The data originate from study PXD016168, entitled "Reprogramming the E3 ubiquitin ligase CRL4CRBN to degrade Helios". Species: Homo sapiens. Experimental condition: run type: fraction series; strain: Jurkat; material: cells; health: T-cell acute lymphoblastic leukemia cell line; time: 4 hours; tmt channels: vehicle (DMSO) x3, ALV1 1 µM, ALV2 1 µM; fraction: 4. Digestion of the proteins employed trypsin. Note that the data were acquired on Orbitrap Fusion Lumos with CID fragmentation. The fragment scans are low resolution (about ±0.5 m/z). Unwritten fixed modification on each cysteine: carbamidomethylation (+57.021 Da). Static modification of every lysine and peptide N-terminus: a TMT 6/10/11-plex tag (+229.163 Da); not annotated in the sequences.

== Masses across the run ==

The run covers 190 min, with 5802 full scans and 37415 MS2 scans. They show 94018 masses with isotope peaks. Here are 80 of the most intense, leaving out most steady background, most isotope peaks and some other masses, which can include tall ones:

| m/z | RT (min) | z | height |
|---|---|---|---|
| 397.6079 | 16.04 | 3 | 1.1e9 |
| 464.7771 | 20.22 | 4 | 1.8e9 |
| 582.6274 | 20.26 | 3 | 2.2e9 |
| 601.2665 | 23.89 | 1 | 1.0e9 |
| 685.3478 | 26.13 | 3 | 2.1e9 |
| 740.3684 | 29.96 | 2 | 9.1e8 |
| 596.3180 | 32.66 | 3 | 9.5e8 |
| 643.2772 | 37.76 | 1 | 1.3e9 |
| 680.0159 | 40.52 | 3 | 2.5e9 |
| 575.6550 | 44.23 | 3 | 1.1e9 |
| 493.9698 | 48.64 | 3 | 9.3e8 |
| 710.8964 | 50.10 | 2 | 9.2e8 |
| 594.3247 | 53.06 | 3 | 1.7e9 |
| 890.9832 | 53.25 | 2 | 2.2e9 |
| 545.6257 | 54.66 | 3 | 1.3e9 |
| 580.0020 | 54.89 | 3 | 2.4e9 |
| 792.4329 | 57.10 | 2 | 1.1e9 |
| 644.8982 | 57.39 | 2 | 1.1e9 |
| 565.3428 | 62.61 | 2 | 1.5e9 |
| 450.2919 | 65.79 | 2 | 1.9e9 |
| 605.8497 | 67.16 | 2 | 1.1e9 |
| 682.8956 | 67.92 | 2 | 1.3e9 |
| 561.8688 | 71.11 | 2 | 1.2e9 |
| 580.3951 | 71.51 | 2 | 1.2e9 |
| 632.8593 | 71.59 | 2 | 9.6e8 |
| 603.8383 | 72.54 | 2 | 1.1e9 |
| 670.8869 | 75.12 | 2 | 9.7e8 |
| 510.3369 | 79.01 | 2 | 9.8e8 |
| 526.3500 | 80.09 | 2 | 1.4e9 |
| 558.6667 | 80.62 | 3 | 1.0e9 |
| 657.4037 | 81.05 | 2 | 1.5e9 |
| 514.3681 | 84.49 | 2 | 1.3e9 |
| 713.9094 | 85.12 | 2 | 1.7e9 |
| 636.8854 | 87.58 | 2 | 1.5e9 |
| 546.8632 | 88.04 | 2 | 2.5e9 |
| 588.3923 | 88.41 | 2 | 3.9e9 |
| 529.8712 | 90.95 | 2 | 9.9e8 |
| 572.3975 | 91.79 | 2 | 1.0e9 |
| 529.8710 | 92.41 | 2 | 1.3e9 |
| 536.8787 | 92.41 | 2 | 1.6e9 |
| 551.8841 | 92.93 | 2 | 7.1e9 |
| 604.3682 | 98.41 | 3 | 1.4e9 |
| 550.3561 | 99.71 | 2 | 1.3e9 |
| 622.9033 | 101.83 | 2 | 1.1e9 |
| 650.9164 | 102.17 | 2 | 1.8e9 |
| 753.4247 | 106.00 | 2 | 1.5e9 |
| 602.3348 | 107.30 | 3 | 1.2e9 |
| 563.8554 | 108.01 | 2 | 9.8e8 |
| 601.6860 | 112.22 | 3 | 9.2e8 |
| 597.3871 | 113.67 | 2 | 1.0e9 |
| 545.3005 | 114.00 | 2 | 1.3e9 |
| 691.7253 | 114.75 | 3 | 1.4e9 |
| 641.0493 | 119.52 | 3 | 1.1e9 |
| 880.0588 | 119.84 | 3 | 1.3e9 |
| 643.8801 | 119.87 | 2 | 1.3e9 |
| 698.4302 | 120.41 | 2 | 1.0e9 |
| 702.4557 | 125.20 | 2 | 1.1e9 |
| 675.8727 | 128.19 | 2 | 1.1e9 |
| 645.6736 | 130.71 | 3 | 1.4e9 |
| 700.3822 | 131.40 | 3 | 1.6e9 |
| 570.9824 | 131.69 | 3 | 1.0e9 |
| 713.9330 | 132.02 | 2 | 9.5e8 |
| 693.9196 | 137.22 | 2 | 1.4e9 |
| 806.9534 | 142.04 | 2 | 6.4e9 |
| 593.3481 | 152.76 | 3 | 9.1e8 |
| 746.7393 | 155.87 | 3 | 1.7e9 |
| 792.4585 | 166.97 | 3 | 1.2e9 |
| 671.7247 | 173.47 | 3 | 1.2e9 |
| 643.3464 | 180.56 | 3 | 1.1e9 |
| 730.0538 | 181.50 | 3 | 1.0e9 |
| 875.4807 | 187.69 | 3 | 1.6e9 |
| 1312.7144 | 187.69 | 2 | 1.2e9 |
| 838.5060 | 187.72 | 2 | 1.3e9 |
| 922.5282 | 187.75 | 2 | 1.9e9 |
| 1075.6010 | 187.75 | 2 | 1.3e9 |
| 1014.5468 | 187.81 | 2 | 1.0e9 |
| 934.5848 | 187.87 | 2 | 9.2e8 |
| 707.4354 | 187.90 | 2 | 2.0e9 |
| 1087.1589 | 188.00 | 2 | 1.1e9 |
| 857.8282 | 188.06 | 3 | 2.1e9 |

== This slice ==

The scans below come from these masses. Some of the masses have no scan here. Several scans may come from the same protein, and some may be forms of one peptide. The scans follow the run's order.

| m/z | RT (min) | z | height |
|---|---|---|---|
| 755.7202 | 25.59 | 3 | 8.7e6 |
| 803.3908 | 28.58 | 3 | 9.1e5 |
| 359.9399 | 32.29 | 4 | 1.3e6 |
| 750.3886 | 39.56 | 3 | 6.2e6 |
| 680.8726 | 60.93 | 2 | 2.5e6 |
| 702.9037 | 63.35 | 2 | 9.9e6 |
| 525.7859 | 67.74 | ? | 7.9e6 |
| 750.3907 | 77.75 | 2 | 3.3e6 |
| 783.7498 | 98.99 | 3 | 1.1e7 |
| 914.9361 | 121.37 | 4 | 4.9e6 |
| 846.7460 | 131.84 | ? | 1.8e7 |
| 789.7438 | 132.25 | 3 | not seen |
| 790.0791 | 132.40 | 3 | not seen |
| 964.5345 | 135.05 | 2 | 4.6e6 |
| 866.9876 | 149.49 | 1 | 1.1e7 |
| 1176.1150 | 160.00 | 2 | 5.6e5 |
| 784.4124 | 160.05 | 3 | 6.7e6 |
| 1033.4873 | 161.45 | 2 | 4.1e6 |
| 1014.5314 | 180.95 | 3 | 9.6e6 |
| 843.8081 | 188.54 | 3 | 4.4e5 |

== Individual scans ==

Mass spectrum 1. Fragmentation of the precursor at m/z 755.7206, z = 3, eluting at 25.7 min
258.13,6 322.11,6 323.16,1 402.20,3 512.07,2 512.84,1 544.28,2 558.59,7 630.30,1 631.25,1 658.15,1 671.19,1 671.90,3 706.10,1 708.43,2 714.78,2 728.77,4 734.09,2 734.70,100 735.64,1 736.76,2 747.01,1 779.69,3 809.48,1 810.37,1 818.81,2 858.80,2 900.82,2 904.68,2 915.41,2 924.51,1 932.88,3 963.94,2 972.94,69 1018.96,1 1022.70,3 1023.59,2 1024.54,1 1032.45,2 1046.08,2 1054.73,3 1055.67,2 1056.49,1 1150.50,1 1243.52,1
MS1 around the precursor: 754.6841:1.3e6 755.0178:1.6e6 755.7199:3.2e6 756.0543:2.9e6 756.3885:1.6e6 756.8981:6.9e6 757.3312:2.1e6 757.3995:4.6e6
Matched peaks: 322.11 -> y2, 1150.50 -> y10, 818.81 -> y12^2, 932.88 -> y14^2, 402.20 -> b2, 558.59 -> b6^2, 714.78 -> b9^2, 779.69 -> b10^2, 858.80 -> b12^2, 972.94 -> b14^2
Leading candidate: GDVEQKPESESALDM(ox)R, probability 99%

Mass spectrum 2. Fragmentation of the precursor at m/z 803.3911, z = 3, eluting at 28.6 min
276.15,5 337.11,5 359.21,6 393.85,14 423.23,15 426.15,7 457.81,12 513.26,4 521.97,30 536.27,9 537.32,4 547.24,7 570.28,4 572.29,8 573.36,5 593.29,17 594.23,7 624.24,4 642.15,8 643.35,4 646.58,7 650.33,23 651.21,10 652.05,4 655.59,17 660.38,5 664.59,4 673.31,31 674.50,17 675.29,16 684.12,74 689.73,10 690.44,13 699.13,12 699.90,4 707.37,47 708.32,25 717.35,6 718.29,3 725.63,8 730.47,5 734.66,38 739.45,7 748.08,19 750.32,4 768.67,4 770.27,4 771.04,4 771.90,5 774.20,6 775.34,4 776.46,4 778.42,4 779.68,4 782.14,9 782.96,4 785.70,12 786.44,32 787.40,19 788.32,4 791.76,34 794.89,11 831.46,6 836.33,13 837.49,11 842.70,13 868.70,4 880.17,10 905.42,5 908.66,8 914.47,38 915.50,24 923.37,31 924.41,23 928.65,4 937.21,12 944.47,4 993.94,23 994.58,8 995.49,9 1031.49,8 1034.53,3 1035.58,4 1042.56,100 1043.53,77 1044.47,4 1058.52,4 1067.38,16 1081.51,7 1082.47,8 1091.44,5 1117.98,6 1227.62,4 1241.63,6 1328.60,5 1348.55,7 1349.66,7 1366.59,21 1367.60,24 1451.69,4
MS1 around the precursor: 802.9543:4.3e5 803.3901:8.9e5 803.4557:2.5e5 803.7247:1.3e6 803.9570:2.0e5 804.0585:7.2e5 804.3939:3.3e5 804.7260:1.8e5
Matched peaks: 276.15 -> y2, 423.23 -> y3, 536.27 -> y4, 593.29 -> y5, 650.33 -> y6, 707.37 -> y7, 836.33 -> y8, 923.37 -> y9, 994.58 -> y10, 1081.51 -> y11, 1366.59 -> y14, 684.12 -> y14^2, 748.08 -> y15^2, 359.21 -> b1, 673.31 -> b4, 786.44 -> b5, 393.85 -> b5^2, 914.47 -> b6, 457.81 -> b6^2, 1042.56 -> b7, 521.97 -> b7^2, 880.17 -> b15^2, 937.21 -> b17^2, 993.94 -> b18^2, 1067.38 -> b19^2, 905.42 -> y9-H2O, 655.59 -> b10-H2O^2, 699.13 -> b11-H2O^2, 734.66 -> b12-H2O^2, 537.32 -> y4 M+1, 594.23 -> y5 M+1, 651.21 -> y6 M+1, 674.50 -> b4 M+1, 708.32 -> y7 M+1, 787.40 -> b5 M+1, 915.50 -> b6 M+1, 924.41 -> y9 M+1, 1043.53 -> b7 M+1
Leading candidate: EEGQLQQPSTSASEGGGLM(ox)TR, probability 99%

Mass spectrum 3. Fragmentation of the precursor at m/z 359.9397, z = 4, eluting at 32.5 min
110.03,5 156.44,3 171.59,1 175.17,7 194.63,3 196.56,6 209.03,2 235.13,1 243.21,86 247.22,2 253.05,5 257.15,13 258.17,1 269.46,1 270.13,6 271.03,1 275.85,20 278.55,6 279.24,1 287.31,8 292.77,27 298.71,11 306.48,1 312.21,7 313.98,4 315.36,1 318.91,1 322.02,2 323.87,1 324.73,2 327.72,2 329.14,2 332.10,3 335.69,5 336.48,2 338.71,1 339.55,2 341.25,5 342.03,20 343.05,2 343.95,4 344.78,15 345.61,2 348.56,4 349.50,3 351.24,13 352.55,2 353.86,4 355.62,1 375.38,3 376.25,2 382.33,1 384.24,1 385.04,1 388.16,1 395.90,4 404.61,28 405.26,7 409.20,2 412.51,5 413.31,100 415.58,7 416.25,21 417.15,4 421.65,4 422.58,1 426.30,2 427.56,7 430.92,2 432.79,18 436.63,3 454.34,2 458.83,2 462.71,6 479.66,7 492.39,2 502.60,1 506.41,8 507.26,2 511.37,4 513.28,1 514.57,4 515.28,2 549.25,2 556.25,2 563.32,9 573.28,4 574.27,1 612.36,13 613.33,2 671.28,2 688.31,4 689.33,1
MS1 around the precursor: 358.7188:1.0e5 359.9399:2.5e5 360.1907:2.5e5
Matched peaks: 175.17 -> y1, 312.21 -> y2, 426.30 -> y3, 573.28 -> y4, 688.31 -> y5, 344.78 -> y5^2, 413.31 -> y6^2, 275.85 -> y6^3, 416.25 -> b1, 257.15 -> b2^2, 612.36 -> b3, 432.79 -> b5^2, 506.41 -> b6^2, 563.32 -> b7^2, 110.03 -> imm. H, 417.15 -> b1 M+1, 574.27 -> y4 M+1, 613.33 -> b3 M+1, 689.33 -> y5 M+1
Leading candidate: WPVHDFNHR, probability 99%

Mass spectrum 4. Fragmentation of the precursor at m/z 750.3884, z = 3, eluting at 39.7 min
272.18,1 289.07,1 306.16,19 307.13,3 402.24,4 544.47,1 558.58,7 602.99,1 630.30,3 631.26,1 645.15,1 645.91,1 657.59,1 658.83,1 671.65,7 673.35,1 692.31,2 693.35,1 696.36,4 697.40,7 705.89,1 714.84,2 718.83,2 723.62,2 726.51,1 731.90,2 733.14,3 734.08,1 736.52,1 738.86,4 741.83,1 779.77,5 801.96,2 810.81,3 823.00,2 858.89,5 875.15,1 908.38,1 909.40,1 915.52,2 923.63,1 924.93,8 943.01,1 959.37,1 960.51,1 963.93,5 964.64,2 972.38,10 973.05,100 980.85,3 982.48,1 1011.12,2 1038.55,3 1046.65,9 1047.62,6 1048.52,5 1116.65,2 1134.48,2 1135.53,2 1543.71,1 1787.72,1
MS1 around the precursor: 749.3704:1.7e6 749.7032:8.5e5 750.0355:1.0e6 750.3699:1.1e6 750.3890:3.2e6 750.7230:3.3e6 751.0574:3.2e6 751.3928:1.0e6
Relative to scan 1, this peptide measures about 16.00 Da lighter. The peaks in common include scan 1's b2, b10^2 and b12^2. Moved by the same mass, divided by the ion's charge: scan 1's y2 to 306.16, y12^2 to 810.81, y14^2 to 924.93.
Matched peaks: 306.16 -> y2, 810.81 -> y12^2, 924.93 -> y14^2, 402.24 -> b2, 630.30 -> b4, 671.65 -> b8^2, 779.77 -> b10^2, 858.89 -> b12^2, 972.38 -> b14^2, 631.26 -> b4 M+1
Leading candidate: GDVEQKPESESALDMR, probability 99%

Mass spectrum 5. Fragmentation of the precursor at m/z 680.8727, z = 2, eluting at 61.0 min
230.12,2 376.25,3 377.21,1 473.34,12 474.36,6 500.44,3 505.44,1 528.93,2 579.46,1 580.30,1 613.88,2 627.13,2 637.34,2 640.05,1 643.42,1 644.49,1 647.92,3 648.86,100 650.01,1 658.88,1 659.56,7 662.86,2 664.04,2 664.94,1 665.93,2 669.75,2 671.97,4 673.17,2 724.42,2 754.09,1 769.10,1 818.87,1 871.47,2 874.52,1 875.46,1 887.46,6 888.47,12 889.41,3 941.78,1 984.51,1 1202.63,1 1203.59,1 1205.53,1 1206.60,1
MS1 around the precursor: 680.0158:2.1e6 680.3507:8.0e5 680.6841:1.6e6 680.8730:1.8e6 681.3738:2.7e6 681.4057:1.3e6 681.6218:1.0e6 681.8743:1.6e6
Matched peaks: 376.25 -> y1, 871.47 -> y5, 473.34 -> b2-NH3, 671.97 -> prec-H2O^2
Leading candidate: M(ox)LFSTCK, probability 90%

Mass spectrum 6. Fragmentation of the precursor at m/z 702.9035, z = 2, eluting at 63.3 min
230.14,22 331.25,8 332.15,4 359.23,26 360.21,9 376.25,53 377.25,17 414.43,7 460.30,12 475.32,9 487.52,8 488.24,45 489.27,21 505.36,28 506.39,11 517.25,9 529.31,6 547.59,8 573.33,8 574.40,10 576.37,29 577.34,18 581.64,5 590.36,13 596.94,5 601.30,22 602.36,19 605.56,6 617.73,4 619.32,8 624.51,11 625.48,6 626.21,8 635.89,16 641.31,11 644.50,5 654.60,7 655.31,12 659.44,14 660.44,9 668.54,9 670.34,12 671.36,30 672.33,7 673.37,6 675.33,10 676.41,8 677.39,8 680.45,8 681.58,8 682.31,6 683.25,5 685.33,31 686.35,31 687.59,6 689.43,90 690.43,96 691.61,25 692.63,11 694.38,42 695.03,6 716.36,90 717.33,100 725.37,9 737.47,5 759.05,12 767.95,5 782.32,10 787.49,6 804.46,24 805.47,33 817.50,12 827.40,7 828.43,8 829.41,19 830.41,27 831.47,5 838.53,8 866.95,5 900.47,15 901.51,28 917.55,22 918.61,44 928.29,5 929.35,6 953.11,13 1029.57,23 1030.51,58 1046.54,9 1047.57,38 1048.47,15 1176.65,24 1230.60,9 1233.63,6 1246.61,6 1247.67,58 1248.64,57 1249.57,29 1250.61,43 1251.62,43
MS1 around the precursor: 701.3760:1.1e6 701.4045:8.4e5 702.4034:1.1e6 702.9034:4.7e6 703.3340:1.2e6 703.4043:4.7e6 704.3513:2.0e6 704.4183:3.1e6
Matched peaks: 376.25 -> y1, 505.36 -> y2, 576.37 -> y3, 689.43 -> y4, 804.46 -> y5, 917.55 -> y6, 1046.54 -> y7, 359.23 -> b1, 488.24 -> b2, 601.30 -> b3, 716.36 -> b4, 829.41 -> b5, 900.47 -> b6, 1029.57 -> b7, 787.49 -> y5-NH3, 331.25 -> a1, 460.30 -> a2, 573.33 -> a3, 694.38 -> prec-H2O^2, 360.21 -> b1 M+1, 377.25 -> y1 M+1, 506.39 -> y2 M+1
Leading candidate: EELDLAEK, probability 99%

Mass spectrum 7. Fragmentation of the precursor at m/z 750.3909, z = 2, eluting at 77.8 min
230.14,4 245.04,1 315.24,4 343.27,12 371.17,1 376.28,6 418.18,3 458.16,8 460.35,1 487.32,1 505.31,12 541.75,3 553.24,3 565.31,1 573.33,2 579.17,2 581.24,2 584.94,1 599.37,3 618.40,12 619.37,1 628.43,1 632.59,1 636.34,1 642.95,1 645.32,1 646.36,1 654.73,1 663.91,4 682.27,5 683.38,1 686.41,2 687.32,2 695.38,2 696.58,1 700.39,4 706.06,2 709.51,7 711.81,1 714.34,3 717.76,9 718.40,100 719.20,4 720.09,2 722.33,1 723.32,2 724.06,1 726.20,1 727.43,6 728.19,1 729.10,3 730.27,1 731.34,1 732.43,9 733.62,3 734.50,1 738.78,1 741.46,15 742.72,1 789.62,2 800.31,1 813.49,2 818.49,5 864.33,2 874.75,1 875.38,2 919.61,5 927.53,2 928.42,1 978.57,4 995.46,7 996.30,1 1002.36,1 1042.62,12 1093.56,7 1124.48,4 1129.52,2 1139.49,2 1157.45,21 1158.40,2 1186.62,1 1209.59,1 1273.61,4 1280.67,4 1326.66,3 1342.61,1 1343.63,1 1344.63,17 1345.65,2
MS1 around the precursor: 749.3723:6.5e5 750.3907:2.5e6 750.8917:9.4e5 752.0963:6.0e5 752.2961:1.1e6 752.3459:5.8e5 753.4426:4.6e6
Matched peaks: 458.16 -> y5, 1157.45 -> y11, 343.27 -> b1, 553.24 -> b3, 700.39 -> b4, 1042.62 -> b7, 1273.61 -> b10, 1344.63 -> b11, 682.27 -> b4-H2O, 1326.66 -> b11-H2O, 315.24 -> a1, 741.46 -> prec-H2O^2, 683.38 -> b4-H2O M+1, 1158.40 -> y11 M+1, 1345.65 -> b11 M+1
Leading candidate: IPLM(ox)LNDSGSAH, probability 99%

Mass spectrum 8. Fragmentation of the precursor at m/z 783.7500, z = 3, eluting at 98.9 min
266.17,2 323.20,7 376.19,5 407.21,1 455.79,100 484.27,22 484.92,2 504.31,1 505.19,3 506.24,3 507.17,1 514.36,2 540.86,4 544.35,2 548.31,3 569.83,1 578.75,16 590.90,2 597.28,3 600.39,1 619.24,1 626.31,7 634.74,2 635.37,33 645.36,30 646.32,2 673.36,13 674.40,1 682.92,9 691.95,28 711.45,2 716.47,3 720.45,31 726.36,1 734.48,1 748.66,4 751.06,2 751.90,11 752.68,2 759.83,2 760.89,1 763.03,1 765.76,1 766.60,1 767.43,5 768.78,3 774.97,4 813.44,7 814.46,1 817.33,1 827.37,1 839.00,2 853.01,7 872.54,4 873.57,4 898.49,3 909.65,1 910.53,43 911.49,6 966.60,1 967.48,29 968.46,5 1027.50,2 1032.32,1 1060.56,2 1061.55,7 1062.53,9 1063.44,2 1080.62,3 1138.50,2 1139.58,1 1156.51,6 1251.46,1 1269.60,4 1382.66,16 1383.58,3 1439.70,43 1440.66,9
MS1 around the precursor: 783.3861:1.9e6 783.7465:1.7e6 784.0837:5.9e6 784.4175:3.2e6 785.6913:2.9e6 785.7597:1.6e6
Matched peaks: 376.19 -> y1, 548.31 -> y3, 645.36 -> y4, 323.20 -> y4^2, 716.47 -> y5, 813.44 -> y6, 910.53 -> y7, 455.79 -> y7^2, 967.48 -> y8, 484.27 -> y8^2, 1080.62 -> y9, 540.86 -> y9^2, 597.28 -> y10^2, 673.36 -> b5, 898.49 -> b8, 1156.51 -> b10, 578.75 -> b10^2, 1269.60 -> b11, 635.37 -> b11^2, 1382.66 -> b12, 691.95 -> b12^2, 1439.70 -> b13, 720.45 -> b13^2, 768.78 -> b14^2, 853.01 -> b16^2, 1062.53 -> y9-H2O, 626.31 -> b11-H2O^2, 682.92 -> b12-H2O^2, 711.45 -> b13-H2O^2, 646.32 -> y4 M+1, 674.40 -> b5 M+1, 814.46 -> y6 M+1, 911.49 -> y7 M+1, 968.46 -> y8 M+1, 1063.44 -> y9-H2O M+1, 1383.58 -> b12 M+1, 1440.66 -> b13 M+1
Leading candidate: GGAEEPGAEELLGPPAPGDK, probability 99%

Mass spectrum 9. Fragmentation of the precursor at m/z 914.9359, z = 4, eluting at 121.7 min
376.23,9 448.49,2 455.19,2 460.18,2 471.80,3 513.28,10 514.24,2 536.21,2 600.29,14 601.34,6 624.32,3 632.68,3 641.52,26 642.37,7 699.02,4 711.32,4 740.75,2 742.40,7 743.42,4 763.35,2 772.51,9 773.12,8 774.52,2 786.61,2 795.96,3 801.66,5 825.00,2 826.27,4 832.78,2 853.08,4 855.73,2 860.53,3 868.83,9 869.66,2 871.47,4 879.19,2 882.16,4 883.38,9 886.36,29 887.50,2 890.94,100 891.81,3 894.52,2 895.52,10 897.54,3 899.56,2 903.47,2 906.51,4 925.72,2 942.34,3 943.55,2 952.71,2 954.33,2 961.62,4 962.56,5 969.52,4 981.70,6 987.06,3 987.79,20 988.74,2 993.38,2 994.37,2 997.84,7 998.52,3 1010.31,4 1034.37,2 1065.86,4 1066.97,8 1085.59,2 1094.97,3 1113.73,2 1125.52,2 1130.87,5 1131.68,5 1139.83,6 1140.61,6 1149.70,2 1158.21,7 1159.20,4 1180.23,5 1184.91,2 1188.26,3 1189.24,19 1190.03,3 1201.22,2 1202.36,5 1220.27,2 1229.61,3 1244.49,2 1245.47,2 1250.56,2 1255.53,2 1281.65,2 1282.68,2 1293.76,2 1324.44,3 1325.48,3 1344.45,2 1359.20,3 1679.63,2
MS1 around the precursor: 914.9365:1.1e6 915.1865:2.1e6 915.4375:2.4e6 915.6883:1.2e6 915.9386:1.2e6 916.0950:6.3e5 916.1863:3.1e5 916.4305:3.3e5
Matched peaks: 376.23 -> y1, 513.28 -> y2, 742.40 -> y4, 871.47 -> y5, 942.34 -> y6, 1281.65 -> y9, 868.83 -> y13^2, 1158.21 -> y19^2, 772.51 -> y19^3, 460.18 -> b2, 1255.53 -> b9, 1066.97 -> b18^2, 600.29 -> b4-H3PO4, 895.52 -> b15-H2O^2, 641.52 -> y3 or y9^2, 890.94 -> prec-H3PO4^4, 514.24 -> y2 M+1, 601.34 -> b4-H3PO4 M+1, 743.42 -> y4 M+1, 1282.68 -> y9 M+1
Leading candidate: TEAS(ph)PESMLSPSHGSNPIEDPLEAETQHK, probability 90%; TEASPES(ph)MLSPSHGSNPIEDPLEAETQHK, probability 5%

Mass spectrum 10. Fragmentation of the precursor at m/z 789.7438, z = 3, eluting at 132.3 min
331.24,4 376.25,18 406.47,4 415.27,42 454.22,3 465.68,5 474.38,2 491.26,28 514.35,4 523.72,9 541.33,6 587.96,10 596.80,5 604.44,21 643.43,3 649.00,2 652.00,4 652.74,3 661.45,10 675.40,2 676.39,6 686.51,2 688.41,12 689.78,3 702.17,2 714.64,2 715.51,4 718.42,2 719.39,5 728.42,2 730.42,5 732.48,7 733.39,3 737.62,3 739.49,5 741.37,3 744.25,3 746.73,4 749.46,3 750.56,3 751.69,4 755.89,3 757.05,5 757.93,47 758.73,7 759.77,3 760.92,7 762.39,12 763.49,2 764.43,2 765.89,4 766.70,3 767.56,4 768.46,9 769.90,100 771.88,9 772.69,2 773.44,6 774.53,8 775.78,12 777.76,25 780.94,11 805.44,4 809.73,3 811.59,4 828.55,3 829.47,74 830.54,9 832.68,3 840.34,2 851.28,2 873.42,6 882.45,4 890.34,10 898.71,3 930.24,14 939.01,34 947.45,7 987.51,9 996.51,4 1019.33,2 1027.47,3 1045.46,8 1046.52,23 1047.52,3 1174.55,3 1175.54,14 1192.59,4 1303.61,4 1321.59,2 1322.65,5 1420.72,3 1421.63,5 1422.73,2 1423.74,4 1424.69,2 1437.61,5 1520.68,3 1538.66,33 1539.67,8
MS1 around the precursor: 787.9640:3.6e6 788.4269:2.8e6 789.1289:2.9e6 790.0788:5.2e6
Matched peaks: 376.25 -> y1, 491.26 -> y2, 604.44 -> y3, 732.48 -> y4, 829.47 -> y5, 415.27 -> y5^2, 1045.46 -> y7, 1192.59 -> y8, 596.80 -> y8^2, 1321.59 -> y9, 661.45 -> y9^2, 1420.72 -> y10, 739.49 -> y11^2, 840.34 -> y13^2, 331.24 -> b1, 541.33 -> b3, 688.41 -> b4, 890.34 -> b6, 947.45 -> b7, 1046.52 -> b8, 523.72 -> b8^2, 1175.54 -> b9, 1322.65 -> b10, 1437.61 -> b11, 1538.66 -> b12, 769.90 -> b12^2, 939.01 -> b15^2, 587.96 -> y8-H2O^2, 1520.68 -> b12-H2O, 987.51 -> b16-H2O^2, 733.39 -> y4 M+1, 830.54 -> y5 M+1, 1047.52 -> b8 M+1, 1539.67 -> b12 M+1
Leading candidate: TPLFSDGVEM(ox)DTPQLDK, probability 99%

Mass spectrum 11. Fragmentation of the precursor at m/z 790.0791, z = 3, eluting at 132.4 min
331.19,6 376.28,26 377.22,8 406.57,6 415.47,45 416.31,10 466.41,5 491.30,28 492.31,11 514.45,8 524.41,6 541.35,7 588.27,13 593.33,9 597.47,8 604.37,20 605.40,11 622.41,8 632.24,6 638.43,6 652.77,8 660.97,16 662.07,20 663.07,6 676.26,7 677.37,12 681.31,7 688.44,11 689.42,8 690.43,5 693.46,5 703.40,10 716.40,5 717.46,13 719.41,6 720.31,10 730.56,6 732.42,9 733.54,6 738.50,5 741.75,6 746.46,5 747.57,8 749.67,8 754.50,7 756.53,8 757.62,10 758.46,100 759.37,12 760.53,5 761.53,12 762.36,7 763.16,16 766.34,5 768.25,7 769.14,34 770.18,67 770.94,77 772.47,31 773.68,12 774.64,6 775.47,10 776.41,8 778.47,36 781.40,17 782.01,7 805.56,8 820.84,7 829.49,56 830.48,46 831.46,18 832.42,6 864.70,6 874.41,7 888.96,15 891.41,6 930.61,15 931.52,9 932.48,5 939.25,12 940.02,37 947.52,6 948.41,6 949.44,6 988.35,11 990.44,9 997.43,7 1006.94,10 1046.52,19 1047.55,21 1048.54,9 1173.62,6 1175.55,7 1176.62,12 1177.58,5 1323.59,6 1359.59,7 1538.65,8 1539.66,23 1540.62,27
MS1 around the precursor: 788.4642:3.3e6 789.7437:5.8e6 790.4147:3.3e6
Matched peaks: 376.28 -> y1, 491.30 -> y2, 604.37 -> y3, 732.42 -> y4, 829.49 -> y5, 415.47 -> y5^2, 930.61 -> y6, 331.19 -> b1, 541.35 -> b3, 688.44 -> b4, 775.47 -> b5, 947.52 -> b7, 1046.52 -> b8, 662.07 -> b10^2, 719.41 -> b11^2, 1538.65 -> b12, 770.18 -> b12^2, 939.25 -> b15^2, 377.22 -> y1 M+1, 492.31 -> y2 M+1, 931.52 -> y6 M+1
Leading candidate: TPLFSDGVEM(ox)DTPQLDK via the M+1 peak, probability 99%

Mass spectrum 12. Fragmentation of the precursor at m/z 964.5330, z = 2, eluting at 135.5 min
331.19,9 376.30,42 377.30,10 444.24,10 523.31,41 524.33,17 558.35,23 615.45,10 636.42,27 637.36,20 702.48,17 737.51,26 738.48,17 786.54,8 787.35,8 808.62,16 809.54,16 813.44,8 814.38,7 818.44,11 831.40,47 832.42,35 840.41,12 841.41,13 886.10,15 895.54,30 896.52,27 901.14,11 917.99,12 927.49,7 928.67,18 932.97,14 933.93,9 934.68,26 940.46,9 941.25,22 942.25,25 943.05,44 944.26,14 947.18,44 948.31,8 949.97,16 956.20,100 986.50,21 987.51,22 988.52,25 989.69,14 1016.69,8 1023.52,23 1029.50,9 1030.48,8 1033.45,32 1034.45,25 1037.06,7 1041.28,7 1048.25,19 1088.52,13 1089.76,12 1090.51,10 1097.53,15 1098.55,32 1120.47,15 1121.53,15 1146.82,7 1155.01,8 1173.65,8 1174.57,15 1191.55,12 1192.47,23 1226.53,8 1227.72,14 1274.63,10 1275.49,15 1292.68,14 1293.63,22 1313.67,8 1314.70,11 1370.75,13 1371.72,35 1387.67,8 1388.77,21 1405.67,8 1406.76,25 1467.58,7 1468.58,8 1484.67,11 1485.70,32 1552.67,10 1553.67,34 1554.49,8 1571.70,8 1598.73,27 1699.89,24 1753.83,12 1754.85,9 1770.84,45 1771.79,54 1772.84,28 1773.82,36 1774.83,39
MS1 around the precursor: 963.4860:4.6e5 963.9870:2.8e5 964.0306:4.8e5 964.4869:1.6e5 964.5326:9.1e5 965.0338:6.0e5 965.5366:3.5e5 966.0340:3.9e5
Matched peaks: 376.30 -> y1, 523.31 -> y2, 636.42 -> y3, 737.51 -> y4, 808.62 -> y5, 895.54 -> y6, 1097.53 -> y8, 1226.53 -> y9, 1313.67 -> y10, 1370.75 -> y11, 1484.67 -> y12, 331.19 -> b1, 444.24 -> b2, 558.35 -> b3, 615.45 -> b4, 702.48 -> b5, 831.40 -> b6, 1033.45 -> b8, 1120.47 -> b9, 1191.55 -> b10, 1292.68 -> b11, 1405.67 -> b12, 1552.67 -> b13, 1467.58 -> y12-NH3, 813.44 -> b6-H2O, 1173.65 -> b10-H2O, 1174.57 -> b10-NH3, 1274.63 -> b11-H2O, 1387.67 -> b12-H2O, 1388.77 -> b12-NH3, 377.30 -> y1 M+1, 524.33 -> y2 M+1, 1034.45 -> b8 M+1
Leading candidate: TLNGSEMASATLFK, probability 99%

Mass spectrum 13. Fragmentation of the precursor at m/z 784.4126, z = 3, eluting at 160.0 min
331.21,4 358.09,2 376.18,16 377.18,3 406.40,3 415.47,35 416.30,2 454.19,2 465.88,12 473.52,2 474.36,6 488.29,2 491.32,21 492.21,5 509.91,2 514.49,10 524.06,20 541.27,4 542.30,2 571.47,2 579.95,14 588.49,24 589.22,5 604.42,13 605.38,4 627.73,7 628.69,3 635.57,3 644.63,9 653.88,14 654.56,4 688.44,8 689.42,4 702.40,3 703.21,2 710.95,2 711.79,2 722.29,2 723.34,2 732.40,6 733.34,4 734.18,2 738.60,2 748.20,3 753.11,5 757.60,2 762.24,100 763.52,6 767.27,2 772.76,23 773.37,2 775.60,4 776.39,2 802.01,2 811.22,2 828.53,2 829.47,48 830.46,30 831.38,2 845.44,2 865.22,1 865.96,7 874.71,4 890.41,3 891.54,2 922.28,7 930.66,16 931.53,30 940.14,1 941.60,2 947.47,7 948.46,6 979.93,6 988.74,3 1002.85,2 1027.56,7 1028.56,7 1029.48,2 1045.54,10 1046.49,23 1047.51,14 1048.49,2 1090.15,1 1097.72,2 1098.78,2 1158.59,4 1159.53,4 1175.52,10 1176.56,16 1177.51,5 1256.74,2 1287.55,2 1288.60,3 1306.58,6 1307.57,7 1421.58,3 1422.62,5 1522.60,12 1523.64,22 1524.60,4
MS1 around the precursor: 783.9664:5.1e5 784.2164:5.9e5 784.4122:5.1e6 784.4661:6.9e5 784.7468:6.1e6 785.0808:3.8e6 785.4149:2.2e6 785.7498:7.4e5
Compared with scan 10, this peptide measures about 15.99 Da lighter. The peaks in common include scan 10's b9, y1, y2, y3, y4, y5, y5^2 and y7. Moved by the same mass, divided by the ion's charge: scan 10's b10 to 1306.58, b11 to 1421.58, b12 to 1522.60, b12^2 to 762.24, y8 to 1176.56.
Matched peaks: 376.18 -> y1, 491.32 -> y2, 604.42 -> y3, 732.40 -> y4, 829.47 -> y5, 415.47 -> y5^2, 930.66 -> y6, 465.88 -> y6^2, 1045.54 -> y7, 1176.56 -> y8, 331.21 -> b1, 541.27 -> b3, 688.44 -> b4, 890.41 -> b6, 947.47 -> b7, 1046.49 -> b8, 524.06 -> b8^2, 1175.52 -> b9, 588.49 -> b9^2, 1306.58 -> b10, 1421.58 -> b11, 1522.60 -> b12, 762.24 -> b12^2, 1027.56 -> y7-H2O, 1159.53 -> y8-NH3, 579.95 -> y8-H2O^2 or b9-NH3^2, 377.18 -> y1 M+1, 492.21 -> y2 M+1, 542.30 -> b3 M+1, 605.38 -> y3 M+1, 689.42 -> b4 M+1, 733.34 -> y4 M+1, 830.46 -> y5 M+1, 948.46 -> b7 M+1, 1047.51 -> b8 M+1, 1177.51 -> y8 M+1, 1307.57 -> b10 M+1
Leading candidate: TPLFSDGVEMDTPQLDK, probability 99%

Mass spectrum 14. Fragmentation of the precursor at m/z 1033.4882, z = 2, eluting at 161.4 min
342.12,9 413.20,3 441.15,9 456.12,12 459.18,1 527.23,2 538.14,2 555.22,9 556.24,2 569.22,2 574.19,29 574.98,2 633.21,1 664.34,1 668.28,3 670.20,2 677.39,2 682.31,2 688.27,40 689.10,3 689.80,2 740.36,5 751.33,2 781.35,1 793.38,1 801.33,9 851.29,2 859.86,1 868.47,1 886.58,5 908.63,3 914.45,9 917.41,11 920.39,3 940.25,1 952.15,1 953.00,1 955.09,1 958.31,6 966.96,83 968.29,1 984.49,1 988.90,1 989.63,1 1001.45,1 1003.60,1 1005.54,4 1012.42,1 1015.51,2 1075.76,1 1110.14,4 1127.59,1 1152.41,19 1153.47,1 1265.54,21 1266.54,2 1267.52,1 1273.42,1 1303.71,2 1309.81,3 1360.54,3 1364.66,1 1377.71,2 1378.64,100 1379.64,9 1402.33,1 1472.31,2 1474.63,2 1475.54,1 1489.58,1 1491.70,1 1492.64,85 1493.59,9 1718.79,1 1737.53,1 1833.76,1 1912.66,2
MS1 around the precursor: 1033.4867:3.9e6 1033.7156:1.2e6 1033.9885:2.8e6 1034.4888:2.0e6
Matched peaks: 574.19 -> y5, 688.27 -> y6, 801.33 -> y7, 914.45 -> y8, 1152.41 -> b8, 1265.54 -> b9, 1378.64 -> b10, 1492.64 -> b11, 1718.79 -> b13, 670.20 -> y6-H2O, 413.20 -> b2-NH3, 1005.54 -> b7-H2O, 1360.54 -> b10-H2O, 1474.63 -> b11-H2O, 689.10 -> y6 M+1, 1153.47 -> b8 M+1, 1266.54 -> b9 M+1, 1379.64 -> b10 M+1, 1475.54 -> b11-H2O M+1, 1493.59 -> b11 M+1
Leading candidate: VTFSEDDEIINPEDVD, probability 99%

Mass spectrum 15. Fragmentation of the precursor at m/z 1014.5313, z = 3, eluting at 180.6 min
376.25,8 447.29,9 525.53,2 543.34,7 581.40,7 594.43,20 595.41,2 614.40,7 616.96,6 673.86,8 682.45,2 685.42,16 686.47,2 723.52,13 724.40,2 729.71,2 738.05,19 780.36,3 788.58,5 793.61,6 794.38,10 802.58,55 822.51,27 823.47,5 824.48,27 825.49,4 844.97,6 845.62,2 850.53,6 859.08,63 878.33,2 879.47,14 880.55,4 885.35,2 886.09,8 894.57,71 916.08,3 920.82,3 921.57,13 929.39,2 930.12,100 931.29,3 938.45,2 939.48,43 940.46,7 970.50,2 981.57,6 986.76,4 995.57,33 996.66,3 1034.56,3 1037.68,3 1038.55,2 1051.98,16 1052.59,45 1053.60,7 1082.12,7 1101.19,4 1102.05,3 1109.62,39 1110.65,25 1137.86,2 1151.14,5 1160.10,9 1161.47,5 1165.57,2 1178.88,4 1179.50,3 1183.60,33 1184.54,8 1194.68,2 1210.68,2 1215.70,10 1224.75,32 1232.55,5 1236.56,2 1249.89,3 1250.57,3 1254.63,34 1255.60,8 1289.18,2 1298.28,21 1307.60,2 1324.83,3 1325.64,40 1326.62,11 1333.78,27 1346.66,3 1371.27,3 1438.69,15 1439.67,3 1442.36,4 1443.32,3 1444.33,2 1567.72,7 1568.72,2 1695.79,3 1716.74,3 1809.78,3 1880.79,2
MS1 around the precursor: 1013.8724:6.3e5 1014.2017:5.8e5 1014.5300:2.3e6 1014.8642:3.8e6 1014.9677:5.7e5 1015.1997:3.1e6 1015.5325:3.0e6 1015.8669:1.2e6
Matched peaks: 376.25 -> y1, 447.29 -> y2, 594.43 -> y3, 723.52 -> y4, 824.48 -> y5, 939.48 -> y6, 1052.59 -> y7, 1183.60 -> y8, 1254.63 -> y9, 1325.64 -> y10, 1438.69 -> y11, 1567.72 -> y12, 1695.79 -> y13, 1082.12 -> y18^2, 1371.27 -> y24^2, 543.34 -> b3, 614.40 -> b4, 685.42 -> b5, 822.51 -> b6, 879.47 -> b7, 1161.47 -> b10, 581.40 -> b10^2, 1232.55 -> b11, 616.96 -> b11^2, 1346.66 -> b12, 673.86 -> b12^2, 738.05 -> b13^2, 802.58 -> b14^2, 1716.74 -> b15, 859.08 -> b15^2, 894.57 -> b16^2, 930.12 -> b17^2, 995.57 -> b18^2, 1051.98 -> b19^2, 1109.62 -> b20^2, 1160.10 -> b21^2, 1224.75 -> b22^2, 1298.28 -> b23^2, 1333.78 -> b24^2, 1034.56 -> y7-H2O, 1165.57 -> y8-H2O, 1236.56 -> y9-H2O, 794.38 -> a6 or b14-NH3^2, 1215.70 -> b22-H2O^2 or b11-NH3, 595.41 -> y3 M+1, 686.47 -> b5 M+1, 724.40 -> y4 M+1, 823.47 -> b6 M+1, 825.49 -> y5 M+1, 880.55 -> b7 M+1, 940.46 -> y6 M+1, 1053.60 -> y7 M+1, 1184.54 -> y8 M+1, 1255.60 -> y9 M+1, 1326.62 -> y10 M+1, 1439.67 -> y11 M+1, 1568.72 -> y12 M+1
Leading candidate: ALEAAHGPGQANQEIAAMIDTEFAK, probability 99%

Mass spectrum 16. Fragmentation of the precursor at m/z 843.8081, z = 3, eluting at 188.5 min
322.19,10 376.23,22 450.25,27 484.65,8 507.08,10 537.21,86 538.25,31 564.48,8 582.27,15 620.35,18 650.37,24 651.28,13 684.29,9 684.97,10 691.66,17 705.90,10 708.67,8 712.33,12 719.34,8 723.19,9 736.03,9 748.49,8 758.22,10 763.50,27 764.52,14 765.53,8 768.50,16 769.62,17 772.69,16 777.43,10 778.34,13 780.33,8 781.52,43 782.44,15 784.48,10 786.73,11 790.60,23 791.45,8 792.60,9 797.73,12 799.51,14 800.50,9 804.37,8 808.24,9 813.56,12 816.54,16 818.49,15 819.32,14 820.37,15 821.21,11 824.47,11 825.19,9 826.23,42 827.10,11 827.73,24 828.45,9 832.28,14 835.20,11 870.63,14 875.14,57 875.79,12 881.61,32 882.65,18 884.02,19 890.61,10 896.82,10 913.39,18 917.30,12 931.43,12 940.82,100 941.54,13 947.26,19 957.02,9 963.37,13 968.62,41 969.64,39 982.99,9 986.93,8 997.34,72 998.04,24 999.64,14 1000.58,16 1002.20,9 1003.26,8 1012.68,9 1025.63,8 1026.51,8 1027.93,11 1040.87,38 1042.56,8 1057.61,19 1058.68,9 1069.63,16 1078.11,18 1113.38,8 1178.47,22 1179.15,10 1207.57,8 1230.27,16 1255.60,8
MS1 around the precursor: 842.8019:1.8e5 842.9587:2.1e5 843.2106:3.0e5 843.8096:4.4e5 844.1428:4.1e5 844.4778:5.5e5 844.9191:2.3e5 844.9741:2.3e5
Matched peaks: 322.19 -> y2, 450.25 -> y3, 537.21 -> y4, 650.37 -> y5, 763.50 -> y6, 781.52 -> y13^2, 825.19 -> y14^2, 768.50 -> b6, 968.62 -> b8, 827.73 -> b14^2, 884.02 -> b15^2, 940.82 -> b16^2, 997.34 -> b17^2, 1040.87 -> b18^2, 875.14 -> b15-H2O^2, 881.61 -> b7 or y15^2, 538.25 -> y4 M+1, 651.28 -> y5 M+1, 764.52 -> y6 M+1
Leading candidate: LVVGGLLSPEEDQSLLLSQFR, probability 90%

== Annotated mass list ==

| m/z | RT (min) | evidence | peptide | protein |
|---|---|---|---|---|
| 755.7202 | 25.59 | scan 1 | GDVEQKPESESALDM(ox)R | HERC1 |
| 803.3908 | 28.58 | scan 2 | EEGQLQQPSTSASEGGGLM(ox)TR | HERC1 |
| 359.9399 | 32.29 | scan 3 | WPVHDFNHR | HERC1 |
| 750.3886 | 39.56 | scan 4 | GDVEQKPESESALDMR | HERC1 |
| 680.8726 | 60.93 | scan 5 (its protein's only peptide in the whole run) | M(ox)LFSTCK | CROT (rests on one peptide) |
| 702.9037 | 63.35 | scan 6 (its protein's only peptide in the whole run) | EELDLAEK | BRD8 (rests on one peptide) |
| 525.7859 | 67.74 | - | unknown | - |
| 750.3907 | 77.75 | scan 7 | IPLM(ox)LNDSGSAH | HSF1 |
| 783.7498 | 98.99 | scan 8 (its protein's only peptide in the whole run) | GGAEEPGAEELLGPPAPGDK | MNX1 (rests on one peptide) |
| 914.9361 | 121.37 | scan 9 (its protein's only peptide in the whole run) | TEAS(ph)PESMLSPSHGSNPIEDPLEAETQHK (site uncertain) | BRD8 (rests on one peptide) |
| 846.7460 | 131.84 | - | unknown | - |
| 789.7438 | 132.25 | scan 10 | TPLFSDGVEM(ox)DTPQLDK | HERC1 |
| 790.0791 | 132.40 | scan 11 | TPLFSDGVEM(ox)DTPQLDK via the M+1 peak | HERC1 |
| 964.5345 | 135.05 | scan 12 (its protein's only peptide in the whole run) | TLNGSEMASATLFK | SCML2 (rests on one peptide) |
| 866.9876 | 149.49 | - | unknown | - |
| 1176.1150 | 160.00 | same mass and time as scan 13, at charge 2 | TPLFSDGVEMDTPQLDK | HERC1 |
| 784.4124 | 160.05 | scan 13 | TPLFSDGVEMDTPQLDK | HERC1 |
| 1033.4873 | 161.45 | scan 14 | VTFSEDDEIINPEDVD | PPP1R8 |
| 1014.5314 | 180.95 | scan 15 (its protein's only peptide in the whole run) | ALEAAHGPGQANQEIAAMIDTEFAK | TAB1 (rests on one peptide) |
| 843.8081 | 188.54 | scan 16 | LVVGGLLSPEEDQSLLLSQFR | NOC4L |

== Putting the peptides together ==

- Scans 1, 2, 3, 4, 10, 11 and 13: 4 peptides of Probable E3 ubiquitin-protein ligase HERC1 (HERC1, Q15751). These scans cover residues 1175-1191, 1468-1488, 2095-2103 and 2426-2441 of its 4861 residues.
- Scans 6 and 9: 2 peptides of Bromodomain-containing protein 8 (BRD8, Q9H0E9). These scans cover residues 392-399 and 576-604 of its 1235 residues.